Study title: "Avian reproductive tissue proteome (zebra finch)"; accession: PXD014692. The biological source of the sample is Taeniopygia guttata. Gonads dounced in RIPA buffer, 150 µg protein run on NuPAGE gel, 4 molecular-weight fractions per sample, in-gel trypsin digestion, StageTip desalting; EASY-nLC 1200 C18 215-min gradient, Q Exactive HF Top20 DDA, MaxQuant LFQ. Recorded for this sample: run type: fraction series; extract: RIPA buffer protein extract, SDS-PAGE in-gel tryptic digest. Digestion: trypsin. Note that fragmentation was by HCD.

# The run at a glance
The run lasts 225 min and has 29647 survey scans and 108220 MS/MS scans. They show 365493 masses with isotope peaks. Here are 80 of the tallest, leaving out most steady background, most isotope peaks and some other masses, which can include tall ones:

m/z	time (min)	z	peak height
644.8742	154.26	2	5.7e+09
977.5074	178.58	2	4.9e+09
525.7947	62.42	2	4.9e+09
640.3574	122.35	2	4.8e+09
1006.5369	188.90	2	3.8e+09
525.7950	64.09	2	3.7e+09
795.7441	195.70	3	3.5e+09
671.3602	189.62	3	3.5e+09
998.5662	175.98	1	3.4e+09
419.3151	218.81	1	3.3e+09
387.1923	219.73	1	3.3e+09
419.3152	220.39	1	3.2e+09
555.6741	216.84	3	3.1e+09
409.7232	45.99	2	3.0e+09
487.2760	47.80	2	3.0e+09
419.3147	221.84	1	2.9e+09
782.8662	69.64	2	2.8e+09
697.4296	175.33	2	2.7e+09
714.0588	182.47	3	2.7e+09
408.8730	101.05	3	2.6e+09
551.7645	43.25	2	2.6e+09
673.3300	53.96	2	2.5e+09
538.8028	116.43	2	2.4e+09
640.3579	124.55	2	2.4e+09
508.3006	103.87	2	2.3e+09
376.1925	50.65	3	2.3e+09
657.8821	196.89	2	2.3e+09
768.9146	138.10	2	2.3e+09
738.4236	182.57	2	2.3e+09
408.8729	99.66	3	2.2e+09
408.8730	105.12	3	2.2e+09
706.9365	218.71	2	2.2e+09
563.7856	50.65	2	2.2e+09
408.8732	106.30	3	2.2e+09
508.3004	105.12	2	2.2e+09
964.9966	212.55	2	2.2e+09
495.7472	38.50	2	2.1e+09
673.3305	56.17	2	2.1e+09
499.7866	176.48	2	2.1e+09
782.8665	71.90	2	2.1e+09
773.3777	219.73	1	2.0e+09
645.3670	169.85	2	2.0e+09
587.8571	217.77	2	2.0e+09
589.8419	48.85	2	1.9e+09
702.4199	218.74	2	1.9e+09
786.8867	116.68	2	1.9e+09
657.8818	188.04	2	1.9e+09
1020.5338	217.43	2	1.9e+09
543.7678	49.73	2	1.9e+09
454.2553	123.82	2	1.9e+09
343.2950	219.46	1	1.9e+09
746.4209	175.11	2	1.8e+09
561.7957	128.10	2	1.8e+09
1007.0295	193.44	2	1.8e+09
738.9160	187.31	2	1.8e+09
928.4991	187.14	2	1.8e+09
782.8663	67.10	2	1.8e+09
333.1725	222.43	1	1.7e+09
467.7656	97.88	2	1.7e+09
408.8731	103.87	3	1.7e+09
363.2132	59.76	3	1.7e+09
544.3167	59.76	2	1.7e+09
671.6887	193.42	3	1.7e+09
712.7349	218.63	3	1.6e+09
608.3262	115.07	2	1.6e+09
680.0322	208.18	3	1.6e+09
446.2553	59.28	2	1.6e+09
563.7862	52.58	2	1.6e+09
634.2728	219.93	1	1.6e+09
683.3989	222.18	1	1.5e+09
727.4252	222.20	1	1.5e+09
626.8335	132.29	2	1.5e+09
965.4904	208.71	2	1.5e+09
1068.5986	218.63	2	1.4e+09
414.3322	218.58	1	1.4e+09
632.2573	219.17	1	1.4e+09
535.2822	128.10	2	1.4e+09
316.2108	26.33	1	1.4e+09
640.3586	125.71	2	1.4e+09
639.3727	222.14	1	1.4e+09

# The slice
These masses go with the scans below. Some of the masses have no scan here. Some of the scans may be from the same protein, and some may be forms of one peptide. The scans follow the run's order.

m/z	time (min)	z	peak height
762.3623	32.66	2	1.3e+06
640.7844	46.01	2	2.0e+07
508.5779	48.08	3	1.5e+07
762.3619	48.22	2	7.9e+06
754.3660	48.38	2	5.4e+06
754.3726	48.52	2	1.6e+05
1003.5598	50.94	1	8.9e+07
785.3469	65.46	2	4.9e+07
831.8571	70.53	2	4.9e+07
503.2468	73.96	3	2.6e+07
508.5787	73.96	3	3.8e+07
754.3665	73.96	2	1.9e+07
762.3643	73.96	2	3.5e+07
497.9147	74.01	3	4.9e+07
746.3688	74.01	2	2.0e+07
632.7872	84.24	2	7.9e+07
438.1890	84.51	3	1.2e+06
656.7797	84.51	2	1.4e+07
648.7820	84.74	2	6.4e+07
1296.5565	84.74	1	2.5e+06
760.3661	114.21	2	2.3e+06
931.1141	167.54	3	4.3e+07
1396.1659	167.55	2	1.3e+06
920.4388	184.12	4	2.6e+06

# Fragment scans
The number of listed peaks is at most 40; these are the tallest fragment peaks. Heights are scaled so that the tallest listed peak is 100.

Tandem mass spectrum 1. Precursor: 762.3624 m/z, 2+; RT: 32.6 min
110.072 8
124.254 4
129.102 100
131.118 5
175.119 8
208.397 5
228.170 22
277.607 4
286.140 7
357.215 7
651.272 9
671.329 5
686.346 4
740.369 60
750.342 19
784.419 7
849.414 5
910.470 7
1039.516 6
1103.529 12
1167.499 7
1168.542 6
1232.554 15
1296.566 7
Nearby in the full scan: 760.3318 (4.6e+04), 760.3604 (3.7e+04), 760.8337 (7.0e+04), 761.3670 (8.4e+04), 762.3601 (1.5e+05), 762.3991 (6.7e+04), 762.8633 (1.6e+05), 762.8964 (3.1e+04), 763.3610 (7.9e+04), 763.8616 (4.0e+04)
Leading candidate: VKEGM[Oxidation]NVVEAM[Oxidation]ER (prob. 0.99)
From: Peptidyl-prolyl cis-trans isomerase (PPIA, B5G3G8)
Explained peaks: 175.119 = y1, 228.170 = b2, 357.215 = b3, 651.272 = y5, 686.346 = y6-CH4SO, 750.342 = y6, 849.414 = y7, 1167.499 = y10, 1232.554 = y11-CH4SO, 1296.566 = y11

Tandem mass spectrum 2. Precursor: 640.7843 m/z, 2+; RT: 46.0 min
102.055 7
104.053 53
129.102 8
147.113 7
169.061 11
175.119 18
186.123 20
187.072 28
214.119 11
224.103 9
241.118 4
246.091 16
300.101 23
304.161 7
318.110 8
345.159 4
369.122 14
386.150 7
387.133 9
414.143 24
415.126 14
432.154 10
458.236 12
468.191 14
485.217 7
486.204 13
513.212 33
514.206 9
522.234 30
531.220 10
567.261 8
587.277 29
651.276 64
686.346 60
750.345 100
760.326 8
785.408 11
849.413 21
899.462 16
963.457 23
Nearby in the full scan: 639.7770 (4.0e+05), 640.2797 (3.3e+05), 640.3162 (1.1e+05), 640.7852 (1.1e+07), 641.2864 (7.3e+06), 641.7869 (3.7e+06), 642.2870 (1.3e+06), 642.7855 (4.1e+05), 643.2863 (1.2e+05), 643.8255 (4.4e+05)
Compared with scan 1, this peptide measures about 243.16 Da lighter. The peaks in common include scan 1's y1, y5, y6 and y7.
Leading candidate: EGMNVVEAM[Oxidation]ER (prob. 0.99)
From: Peptidyl-prolyl cis-trans isomerase (PPIA, B5G3G8)
Explained peaks: 102.055 = a1, 104.053 = immonium M, 169.061 = b2-H2O, 175.119 = y1, 186.123 = int NV-CO, 187.072 = b2, 214.119 = int NV, 246.091 = int MN, 300.101 = b3-H2O, 304.161 = y2, 318.110 = b3, 345.159 = int MNV, 414.143 = b4-H2O, 415.126 = b4-NH3, 432.154 = b4, 458.236 = y4-CH4SO, 513.212 = b5-H2O, 522.234 = y4, 531.220 = b5, 567.261 = y10-H2O^2+, 587.277 = y5-CH4SO, 651.276 = y5, 686.346 = y6-CH4SO, 750.345 = y6, 849.413 = y7, 899.462 = y8-CH4SO, 963.457 = y8

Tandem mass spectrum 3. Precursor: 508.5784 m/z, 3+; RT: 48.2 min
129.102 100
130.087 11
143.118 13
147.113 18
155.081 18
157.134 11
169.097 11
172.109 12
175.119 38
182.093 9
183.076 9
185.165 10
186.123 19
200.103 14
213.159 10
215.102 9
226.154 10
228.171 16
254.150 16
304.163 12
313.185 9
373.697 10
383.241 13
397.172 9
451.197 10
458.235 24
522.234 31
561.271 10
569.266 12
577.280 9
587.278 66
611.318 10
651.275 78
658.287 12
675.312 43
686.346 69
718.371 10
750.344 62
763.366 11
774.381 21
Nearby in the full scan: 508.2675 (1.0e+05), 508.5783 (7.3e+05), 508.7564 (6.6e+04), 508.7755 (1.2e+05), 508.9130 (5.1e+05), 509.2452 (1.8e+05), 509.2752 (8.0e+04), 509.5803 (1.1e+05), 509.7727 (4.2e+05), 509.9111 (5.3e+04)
Same neutral mass as scan 1, at another charge, but 16 min later. The peaks in common include that scan's b2, y1, y5 and y6.
Leading candidate: VKEGM[Oxidation]NVVEAM[Oxidation]ER (prob. 0.99)
From: Peptidyl-prolyl cis-trans isomerase (PPIA, B5G3G8)
Explained peaks: 175.119 = y1, 228.171 = b2, 304.163 = y2, 313.185 = int NVV, 451.197 = y3, 458.235 = y4-CH4SO, 522.234 = y4, 561.271 = b5, 587.278 = y5-CH4SO, 611.318 = b6-CH4SO, 651.275 = y5, 658.287 = b6-NH3, 675.312 = b6, 686.346 = y6-CH4SO, 750.344 = y6, 774.381 = b7

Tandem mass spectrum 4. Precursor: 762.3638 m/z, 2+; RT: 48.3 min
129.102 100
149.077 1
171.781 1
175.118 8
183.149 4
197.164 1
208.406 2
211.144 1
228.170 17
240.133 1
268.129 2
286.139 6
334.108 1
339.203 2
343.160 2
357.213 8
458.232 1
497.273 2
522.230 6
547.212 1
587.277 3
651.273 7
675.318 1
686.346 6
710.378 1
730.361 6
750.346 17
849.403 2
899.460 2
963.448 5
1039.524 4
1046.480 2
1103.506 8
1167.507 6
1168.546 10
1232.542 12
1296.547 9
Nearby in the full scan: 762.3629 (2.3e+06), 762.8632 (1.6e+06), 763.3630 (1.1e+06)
Same neutral mass as scan 3, in a different charge state and at about the same time. Shared peaks include that scan's b2, b6, y1, y4, y5 and y6.
Leading candidate: VKEGM[Oxidation]NVVEAM[Oxidation]ER (prob. 0.99)
From: Peptidyl-prolyl cis-trans isomerase (PPIA, B5G3G8)
Explained peaks: 175.118 = y1, 211.144 = b2-NH3, 228.170 = b2, 334.108 = int EGM[Oxidation], 339.203 = b3-H2O, 357.213 = b3, 458.232 = y4-CH4SO, 522.230 = y4, 587.277 = y5-CH4SO, 651.273 = y5, 675.318 = b6, 686.346 = y6-CH4SO, 710.378 = b7-CH4SO, 730.361 = precursor-CH4SO^2+, 750.346 = y6, 849.403 = y7, 963.448 = y8, 1103.506 = y10-CH4SO, 1167.507 = y10, 1296.547 = y11

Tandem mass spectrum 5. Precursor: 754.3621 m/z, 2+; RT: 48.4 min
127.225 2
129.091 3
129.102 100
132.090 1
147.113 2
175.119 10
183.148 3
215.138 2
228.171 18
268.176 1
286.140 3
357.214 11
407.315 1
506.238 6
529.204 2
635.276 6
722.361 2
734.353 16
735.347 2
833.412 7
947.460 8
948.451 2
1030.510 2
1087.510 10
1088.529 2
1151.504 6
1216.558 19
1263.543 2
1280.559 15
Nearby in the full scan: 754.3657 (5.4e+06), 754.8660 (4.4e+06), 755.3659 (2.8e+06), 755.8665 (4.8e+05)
Against scan 1, this peptide measures about 16.00 Da lighter. The peaks in common include scan 1's b2, b3 and y1. Moved by the same mass: scan 1's y5 to 635.276, y6 to 734.353, y7 to 833.412, y10 to 1151.504, y11 to 1280.559.
Leading candidate: VKEGM[Oxidation]NVVEAMER (prob. 0.99)
From: Peptidyl-prolyl cis-trans isomerase (PPIA, B5G3G8)
Explained peaks: 175.119 = y1, 228.171 = b2, 357.214 = b3, 506.238 = y4, 635.276 = y5, 722.361 = precursor-CH4SO^2+, 734.353 = y6, 833.412 = y7, 947.460 = y8, 1151.504 = y10, 1216.558 = y11-CH4SO, 1263.543 = y11-NH3, 1280.559 = y11

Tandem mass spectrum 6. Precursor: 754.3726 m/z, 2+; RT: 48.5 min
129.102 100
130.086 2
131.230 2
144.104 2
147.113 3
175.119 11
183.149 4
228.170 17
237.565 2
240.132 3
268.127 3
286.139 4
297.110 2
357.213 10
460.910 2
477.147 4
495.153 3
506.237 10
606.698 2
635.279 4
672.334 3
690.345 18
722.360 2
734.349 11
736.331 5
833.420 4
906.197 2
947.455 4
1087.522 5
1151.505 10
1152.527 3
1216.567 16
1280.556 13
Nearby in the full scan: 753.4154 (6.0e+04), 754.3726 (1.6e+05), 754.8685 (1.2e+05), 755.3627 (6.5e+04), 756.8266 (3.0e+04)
The same precursor as scan 5 and at about the same time. Shared peaks include that scan's y1, y4, y5, y6, y7, y8, y10 and y11.
Leading candidate: VKEGM[Oxidation]NVVEAMER (prob. 0.90)
From: Peptidyl-prolyl cis-trans isomerase (PPIA, B5G3G8)
Explained peaks: 175.119 = y1, 228.170 = b2, 357.213 = b3, 506.237 = y4, 635.279 = y5, 722.360 = precursor-CH4SO^2+, 734.349 = y6, 833.420 = y7, 947.455 = y8, 1087.522 = y10-CH4SO, 1151.505 = y10, 1216.567 = y11-CH4SO, 1280.556 = y11

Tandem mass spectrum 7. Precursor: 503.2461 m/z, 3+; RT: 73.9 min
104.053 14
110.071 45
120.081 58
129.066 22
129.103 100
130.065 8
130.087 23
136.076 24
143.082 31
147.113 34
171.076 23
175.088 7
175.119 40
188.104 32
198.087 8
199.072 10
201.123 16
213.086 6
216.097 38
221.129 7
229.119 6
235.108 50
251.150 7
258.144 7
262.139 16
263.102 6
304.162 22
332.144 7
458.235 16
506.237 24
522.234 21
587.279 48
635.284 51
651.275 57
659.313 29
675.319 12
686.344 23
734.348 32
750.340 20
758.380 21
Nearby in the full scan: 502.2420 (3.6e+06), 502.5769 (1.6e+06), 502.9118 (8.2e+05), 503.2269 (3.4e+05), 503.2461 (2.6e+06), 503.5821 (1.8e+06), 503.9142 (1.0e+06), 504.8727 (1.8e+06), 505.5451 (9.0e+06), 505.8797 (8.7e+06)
Relative to scan 1, the neutral mass is about 15.99 Da lighter. The peaks in common include that scan's y1, y5 and y6.
Leading candidate: VKEGMNVVEAM[Oxidation]ER (prob. 0.90); else VKEGM[Oxidation]NVVEAMER (prob. 0.10)
The fragments leave the site open.
From: Peptidyl-prolyl cis-trans isomerase (PPIA, B5G3G8)
Explained peaks, assuming the first: 104.053 = immonium M, 175.119 = y1, 304.162 = y2, 458.235 = y4-CH4SO, 522.234 = y4, 587.279 = y5-CH4SO, 651.275 = y5, 659.313 = b6, 686.344 = y6-CH4SO, 750.340 = y6, 758.380 = b7

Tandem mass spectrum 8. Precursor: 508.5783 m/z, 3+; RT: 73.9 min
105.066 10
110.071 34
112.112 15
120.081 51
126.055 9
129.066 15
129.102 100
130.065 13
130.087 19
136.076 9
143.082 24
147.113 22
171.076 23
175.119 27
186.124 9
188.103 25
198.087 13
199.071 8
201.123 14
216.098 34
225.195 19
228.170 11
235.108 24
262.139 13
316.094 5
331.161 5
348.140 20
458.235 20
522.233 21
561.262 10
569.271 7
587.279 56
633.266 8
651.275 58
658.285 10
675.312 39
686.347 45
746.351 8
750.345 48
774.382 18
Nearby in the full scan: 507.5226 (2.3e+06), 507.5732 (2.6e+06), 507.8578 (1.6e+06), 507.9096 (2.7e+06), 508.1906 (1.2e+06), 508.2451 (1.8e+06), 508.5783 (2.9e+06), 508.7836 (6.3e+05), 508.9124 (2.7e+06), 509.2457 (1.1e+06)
The same neutral mass as scan 4, at another charge, but 26 min later. Shared peaks include scan 4's b2, b6, y1, y4, y5 and y6.
Leading candidate: VKEGM[Oxidation]NVVEAM[Oxidation]ER (prob. 0.99)
From: Peptidyl-prolyl cis-trans isomerase (PPIA, B5G3G8)
Explained peaks: 175.119 = y1, 228.170 = b2, 458.235 = y4-CH4SO, 522.233 = y4, 587.279 = y5-CH4SO, 633.266 = y5-H2O, 651.275 = y5, 658.285 = b6-NH3, 675.312 = b6, 686.347 = y6-CH4SO, 750.345 = y6, 774.382 = b7

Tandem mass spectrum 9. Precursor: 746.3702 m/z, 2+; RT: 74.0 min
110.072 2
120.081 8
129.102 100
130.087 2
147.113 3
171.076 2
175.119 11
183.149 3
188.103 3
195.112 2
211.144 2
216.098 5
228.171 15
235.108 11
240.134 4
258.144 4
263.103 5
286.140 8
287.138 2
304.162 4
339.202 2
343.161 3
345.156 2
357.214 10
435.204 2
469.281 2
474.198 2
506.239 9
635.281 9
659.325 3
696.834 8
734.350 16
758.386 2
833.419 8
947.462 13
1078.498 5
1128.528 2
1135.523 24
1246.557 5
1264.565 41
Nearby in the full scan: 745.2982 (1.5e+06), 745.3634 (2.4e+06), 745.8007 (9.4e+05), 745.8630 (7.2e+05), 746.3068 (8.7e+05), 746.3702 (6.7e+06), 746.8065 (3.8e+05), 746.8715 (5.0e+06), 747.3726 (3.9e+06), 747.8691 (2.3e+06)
Relative to scan 5, this peptide measures about 15.98 Da lighter. Recurring here: scan 5's b2, b3, y1, y4, y5, y6, y7 and y8. Shifted by that mass: scan 5's y10 to 1135.523, y11 to 1264.565.
Leading candidate: VKEGMNVVEAMER (prob. 0.99)
From: Peptidyl-prolyl cis-trans isomerase (PPIA, B5G3G8)
Explained peaks: 175.119 = y1, 211.144 = b2-NH3, 228.171 = b2, 240.134 = int KE-H2O, 258.144 = int KE, 287.138 = y2-NH3, 304.162 = y2, 339.202 = b3-H2O, 357.214 = b3, 435.204 = y3, 506.239 = y4, 635.281 = y5, 659.325 = b6, 696.834 = y12^2+, 734.350 = y6, 758.386 = b7, 833.419 = y7, 947.462 = y8, 1078.498 = y9, 1135.523 = y10, 1246.557 = y11-H2O, 1264.565 = y11

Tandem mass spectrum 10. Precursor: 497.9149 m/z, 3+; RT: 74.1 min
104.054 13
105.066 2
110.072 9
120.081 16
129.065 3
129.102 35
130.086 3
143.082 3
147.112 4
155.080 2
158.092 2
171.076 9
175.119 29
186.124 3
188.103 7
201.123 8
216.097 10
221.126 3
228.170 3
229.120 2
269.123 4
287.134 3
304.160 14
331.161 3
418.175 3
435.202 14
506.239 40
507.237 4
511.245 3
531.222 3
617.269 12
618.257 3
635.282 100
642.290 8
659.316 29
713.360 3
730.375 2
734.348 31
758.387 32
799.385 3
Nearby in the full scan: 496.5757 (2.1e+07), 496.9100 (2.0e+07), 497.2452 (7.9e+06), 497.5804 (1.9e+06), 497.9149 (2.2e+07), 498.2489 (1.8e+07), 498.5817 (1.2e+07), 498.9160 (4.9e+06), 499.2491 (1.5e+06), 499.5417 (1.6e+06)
Same neutral mass as scan 9, at another charge and at about the same time. The peaks in common include that scan's b6, b7, y1, y2, y3, y4, y5 and y6.
Leading candidate: VKEGMNVVEAMER (prob. 0.95)
From: Peptidyl-prolyl cis-trans isomerase (PPIA, B5G3G8)
Explained peaks: 104.054 = immonium M, 158.092 = y1-NH3, 175.119 = y1, 201.123 = int VE-CO, 228.170 = b2, 229.120 = int VE, 287.134 = y2-NH3, 304.160 = y2, 418.175 = y3-NH3, 435.202 = y3, 506.239 = y4, 617.269 = y5-H2O, 618.257 = y5-NH3, 635.282 = y5, 642.290 = b6-NH3, 659.316 = b6, 734.348 = y6, 758.387 = b7

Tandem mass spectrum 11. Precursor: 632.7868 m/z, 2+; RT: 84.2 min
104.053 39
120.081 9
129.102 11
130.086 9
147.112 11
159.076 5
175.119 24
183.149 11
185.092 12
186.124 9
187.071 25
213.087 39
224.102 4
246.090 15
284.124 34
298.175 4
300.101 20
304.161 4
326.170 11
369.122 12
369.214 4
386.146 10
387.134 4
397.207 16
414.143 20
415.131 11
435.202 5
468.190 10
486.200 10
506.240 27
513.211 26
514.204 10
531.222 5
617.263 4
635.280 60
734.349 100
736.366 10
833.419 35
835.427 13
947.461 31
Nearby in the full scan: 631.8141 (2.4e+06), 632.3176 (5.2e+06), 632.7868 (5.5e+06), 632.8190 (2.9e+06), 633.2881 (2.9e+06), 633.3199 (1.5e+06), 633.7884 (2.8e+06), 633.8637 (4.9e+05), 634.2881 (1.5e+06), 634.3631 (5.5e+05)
Relative to scan 2, the neutral mass is about 16.00 Da lighter. Shared peaks include scan 2's b2, b5, y1 and y2. Shifted by that mass: scan 2's y4 to 506.240, y5 to 635.280, y6 to 734.349, y7 to 833.419, y8 to 947.461.
Leading candidate: EGMNVVEAMER (prob. 0.99)
From: Peptidyl-prolyl cis-trans isomerase (PPIA, B5G3G8)
Explained peaks: 104.053 = immonium M, 159.076 = a2, 175.119 = y1, 187.071 = b2, 246.090 = int MN, 300.101 = b3-H2O, 304.161 = y2, 414.143 = b4-H2O, 415.131 = b4-NH3, 435.202 = y3, 506.240 = y4, 513.211 = b5-H2O, 531.222 = b5, 635.280 = y5, 734.349 = y6, 833.419 = y7, 947.461 = y8

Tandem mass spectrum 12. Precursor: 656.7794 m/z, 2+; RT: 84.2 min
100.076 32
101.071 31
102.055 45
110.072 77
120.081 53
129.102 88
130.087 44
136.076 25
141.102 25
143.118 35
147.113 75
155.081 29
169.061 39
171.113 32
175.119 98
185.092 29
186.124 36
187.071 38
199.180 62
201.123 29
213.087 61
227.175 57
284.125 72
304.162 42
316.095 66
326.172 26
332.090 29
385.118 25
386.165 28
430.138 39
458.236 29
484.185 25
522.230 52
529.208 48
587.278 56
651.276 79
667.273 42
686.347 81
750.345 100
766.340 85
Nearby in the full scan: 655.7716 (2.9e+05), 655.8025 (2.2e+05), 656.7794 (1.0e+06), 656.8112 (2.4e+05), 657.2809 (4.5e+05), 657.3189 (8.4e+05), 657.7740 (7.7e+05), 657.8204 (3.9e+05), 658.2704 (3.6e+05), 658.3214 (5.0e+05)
Compared with scan 2, this peptide measures about 31.99 Da heavier. Recurring here: scan 2's b2, y1 and y2.
Leading candidate: EGM[Oxidation]NVVEAM[Dioxidation]ER (prob. 0.85)
From: Peptidyl-prolyl cis-trans isomerase (PPIA, B5G3G8)
Explained peaks: 102.055 = a1, 169.061 = b2-H2O, 175.119 = y1, 187.071 = b2, 304.162 = y2, 316.095 = b3-H2O, 430.138 = b4-H2O, 529.208 = b5-H2O, 667.273 = y5, 766.340 = y6

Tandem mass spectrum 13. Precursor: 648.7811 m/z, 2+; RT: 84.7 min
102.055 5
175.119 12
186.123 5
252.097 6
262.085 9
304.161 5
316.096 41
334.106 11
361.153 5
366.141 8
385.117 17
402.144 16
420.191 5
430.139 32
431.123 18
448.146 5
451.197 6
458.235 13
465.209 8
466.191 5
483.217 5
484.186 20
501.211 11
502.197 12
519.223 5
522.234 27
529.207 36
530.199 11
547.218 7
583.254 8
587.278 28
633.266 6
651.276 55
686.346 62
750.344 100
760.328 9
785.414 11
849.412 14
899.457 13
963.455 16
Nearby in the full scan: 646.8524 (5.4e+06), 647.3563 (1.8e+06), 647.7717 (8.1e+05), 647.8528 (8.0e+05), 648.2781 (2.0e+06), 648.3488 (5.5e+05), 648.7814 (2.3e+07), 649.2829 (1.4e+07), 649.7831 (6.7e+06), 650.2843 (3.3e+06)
Relative to scan 2, the neutral mass is about 15.99 Da heavier. The peaks in common include scan 2's y1, y2, y4, y5, y6, y7 and y8. Moved by the same mass: scan 2's b3 to 334.106, b4 to 448.146, b5 to 547.218.
Leading candidate: EGM[Oxidation]NVVEAM[Oxidation]ER (prob. 0.99)
From: Peptidyl-prolyl cis-trans isomerase (PPIA, B5G3G8)
Explained peaks: 102.055 = a1, 175.119 = y1, 262.085 = int M[Oxidation]N, 304.161 = y2, 316.096 = b3-H2O, 334.106 = b3, 361.153 = int M[Oxidation]NV, 430.139 = b4-H2O, 431.123 = b4-NH3, 448.146 = b4, 451.197 = y3, 458.235 = y4-CH4SO, 483.217 = b5-CH4SO, 519.223 = a5, 522.234 = y4, 529.207 = b5-H2O, 547.218 = b5, 587.278 = y5-CH4SO, 633.266 = y5-H2O, 651.276 = y5, 686.346 = y6-CH4SO, 750.344 = y6, 785.414 = y7-CH4SO, 849.412 = y7, 899.457 = y8-CH4SO, 963.455 = y8

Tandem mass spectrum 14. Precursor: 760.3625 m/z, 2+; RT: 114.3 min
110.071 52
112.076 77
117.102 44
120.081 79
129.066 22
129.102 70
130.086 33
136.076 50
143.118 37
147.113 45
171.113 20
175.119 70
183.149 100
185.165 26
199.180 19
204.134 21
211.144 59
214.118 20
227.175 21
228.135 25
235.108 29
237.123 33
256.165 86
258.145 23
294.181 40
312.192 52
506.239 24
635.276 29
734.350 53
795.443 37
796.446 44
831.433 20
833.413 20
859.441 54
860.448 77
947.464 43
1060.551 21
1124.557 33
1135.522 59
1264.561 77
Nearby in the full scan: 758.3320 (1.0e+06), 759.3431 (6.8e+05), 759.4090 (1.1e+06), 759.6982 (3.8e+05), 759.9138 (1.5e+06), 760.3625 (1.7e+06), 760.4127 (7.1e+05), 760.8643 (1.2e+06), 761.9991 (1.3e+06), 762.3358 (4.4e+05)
Compared with scan 9, the neutral mass is about 27.98 Da heavier. Shared peaks include scan 9's y1, y4, y5, y6, y7, y8, y10 and y11.
Leading candidate: VK[Formyl]EGMNVVEAMER (prob. 0.55); else [Formyl]-VKEGMNVVEAMER (prob. 0.30)
The fragments leave the site open.
From: Peptidyl-prolyl cis-trans isomerase (PPIA, B5G3G8)
Explained peaks, assuming the first: 175.119 = y1, 256.165 = b2, 506.239 = y4, 635.276 = y5, 734.350 = y6, 833.413 = y7, 947.464 = y8, 1135.522 = y10, 1264.561 = y11

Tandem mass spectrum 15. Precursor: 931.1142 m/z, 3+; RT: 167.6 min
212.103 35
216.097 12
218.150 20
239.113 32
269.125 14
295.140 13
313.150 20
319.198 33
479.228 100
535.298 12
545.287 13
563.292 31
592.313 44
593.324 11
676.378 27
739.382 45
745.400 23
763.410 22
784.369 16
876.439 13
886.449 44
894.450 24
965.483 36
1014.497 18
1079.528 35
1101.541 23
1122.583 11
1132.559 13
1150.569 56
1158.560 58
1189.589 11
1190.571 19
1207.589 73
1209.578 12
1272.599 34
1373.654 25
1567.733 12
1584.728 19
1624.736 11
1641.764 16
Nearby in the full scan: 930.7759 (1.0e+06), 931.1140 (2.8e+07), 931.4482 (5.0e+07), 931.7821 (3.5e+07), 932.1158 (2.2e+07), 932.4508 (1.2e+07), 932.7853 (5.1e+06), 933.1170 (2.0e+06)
Leading candidate: HTGPGILSMANAGPNTNGSQFFIC[Carbamidomethyl]TAK (prob. 0.99)
From: Peptidyl-prolyl cis-trans isomerase (PPIA, B5G3G8)
Explained peaks: 212.103 = int PN, 216.097 = int NT, 218.150 = y2, 239.113 = b2, 269.125 = int GPN, 295.140 = int PNT-H2O, 313.150 = int PNT, 319.198 = y3, 479.228 = y4, 535.298 = a6, 545.287 = b6-H2O, 563.292 = b6, 592.313 = y5, 676.378 = b7, 739.382 = y6, 745.400 = b8-H2O, 763.410 = b8, 784.369 = y14-NH3^2+, 876.439 = b9-H2O, 886.449 = y7, 894.450 = b9, 965.483 = b10, 1014.497 = y8, 1079.528 = b11, 1101.541 = y9, 1132.559 = b12-H2O, 1150.569 = b12, 1158.560 = y10, 1189.589 = b13-H2O, 1190.571 = b13-NH3, 1207.589 = b13, 1272.599 = y11, 1373.654 = y12, 1567.733 = y14-NH3, 1624.736 = y15-NH3, 1641.764 = y15

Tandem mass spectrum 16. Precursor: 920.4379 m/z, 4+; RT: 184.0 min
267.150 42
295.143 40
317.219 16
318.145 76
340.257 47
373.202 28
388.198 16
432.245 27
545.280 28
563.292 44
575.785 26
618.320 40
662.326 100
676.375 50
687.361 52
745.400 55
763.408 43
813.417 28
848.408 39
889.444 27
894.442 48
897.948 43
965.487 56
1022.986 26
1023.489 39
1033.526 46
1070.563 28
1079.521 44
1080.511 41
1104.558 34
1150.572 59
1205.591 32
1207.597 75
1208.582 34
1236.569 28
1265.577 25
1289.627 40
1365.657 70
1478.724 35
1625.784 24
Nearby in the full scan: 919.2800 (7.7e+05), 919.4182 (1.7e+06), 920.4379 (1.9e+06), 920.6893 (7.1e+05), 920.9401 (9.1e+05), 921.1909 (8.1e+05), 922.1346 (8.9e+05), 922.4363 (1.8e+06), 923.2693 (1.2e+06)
Leading candidate: HTGPGILSMANAGPNTNGSQFFIC[Carbamidomethyl]TAK[Carboxymethyl]TEWLDGK (prob. 0.35)
From: Peptidyl-prolyl cis-trans isomerase (PPIA, B5G3G8), if the peptide is right
Explained peaks: 267.150 = int FF-CO, 295.143 = int FF, 373.202 = b8-H2O^2+, 432.245 = y4, 545.280 = b6-H2O, 563.292 = b6, 575.785 = b12^2+, 618.320 = y5, 676.375 = b7, 745.400 = b8-H2O, 763.408 = b8, 848.408 = y7, 894.442 = b9, 965.487 = b10, 1023.489 = y17^2+, 1079.521 = b11, 1080.511 = y18^2+, 1150.572 = b12, 1207.597 = b13, 1236.569 = y21^2+

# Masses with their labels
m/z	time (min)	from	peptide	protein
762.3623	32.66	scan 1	VKEGM[Oxidation]NVVEAM[Oxidation]ER	PPIA
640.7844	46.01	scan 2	EGMNVVEAM[Oxidation]ER	PPIA
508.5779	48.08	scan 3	VKEGM[Oxidation]NVVEAM[Oxidation]ER	PPIA
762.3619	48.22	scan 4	VKEGM[Oxidation]NVVEAM[Oxidation]ER	PPIA
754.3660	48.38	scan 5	VKEGM[Oxidation]NVVEAMER	PPIA
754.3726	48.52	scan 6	VKEGM[Oxidation]NVVEAMER	PPIA
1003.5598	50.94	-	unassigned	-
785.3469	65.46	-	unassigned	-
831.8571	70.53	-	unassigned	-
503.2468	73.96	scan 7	VKEGMNVVEAM[Oxidation]ER (site uncertain)	PPIA
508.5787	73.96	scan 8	VKEGM[Oxidation]NVVEAM[Oxidation]ER	PPIA
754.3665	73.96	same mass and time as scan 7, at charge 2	VKEGMNVVEAM[Oxidation]ER (site uncertain)	PPIA
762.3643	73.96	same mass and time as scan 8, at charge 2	VKEGM[Oxidation]NVVEAM[Oxidation]ER	PPIA
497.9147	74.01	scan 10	VKEGMNVVEAMER	PPIA
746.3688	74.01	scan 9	VKEGMNVVEAMER	PPIA
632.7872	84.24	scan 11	EGMNVVEAMER	PPIA
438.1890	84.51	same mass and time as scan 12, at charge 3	EGM[Oxidation]NVVEAM[Dioxidation]ER	PPIA
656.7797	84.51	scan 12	EGM[Oxidation]NVVEAM[Dioxidation]ER	PPIA
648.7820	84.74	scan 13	EGM[Oxidation]NVVEAM[Oxidation]ER	PPIA
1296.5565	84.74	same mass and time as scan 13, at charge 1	EGM[Oxidation]NVVEAM[Oxidation]ER	PPIA
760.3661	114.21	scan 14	VK[Formyl]EGMNVVEAMER (site uncertain)	PPIA
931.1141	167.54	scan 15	HTGPGILSMANAGPNTNGSQFFIC[Carbamidomethyl]TAK	PPIA
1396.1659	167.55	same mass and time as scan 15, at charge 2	HTGPGILSMANAGPNTNGSQFFIC[Carbamidomethyl]TAK	PPIA
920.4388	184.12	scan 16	HTGPGILSMANAGPNTNGSQFFIC[Carbamidomethyl]TAK[Carboxymethyl]TEWLDGK (only a guess)	PPIA, if the peptide is right

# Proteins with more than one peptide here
- Scans 1, 2, 3, 4, 5, 6, 7, 8, 9, 10, 11, 12, 13, 14 and 15: 3 peptides of Peptidyl-prolyl cis-trans isomerase (PPIA, B5G3G8). These scans cover residues 110-136 and 150-162 of its 183 residues. Scan 16 may belong here too.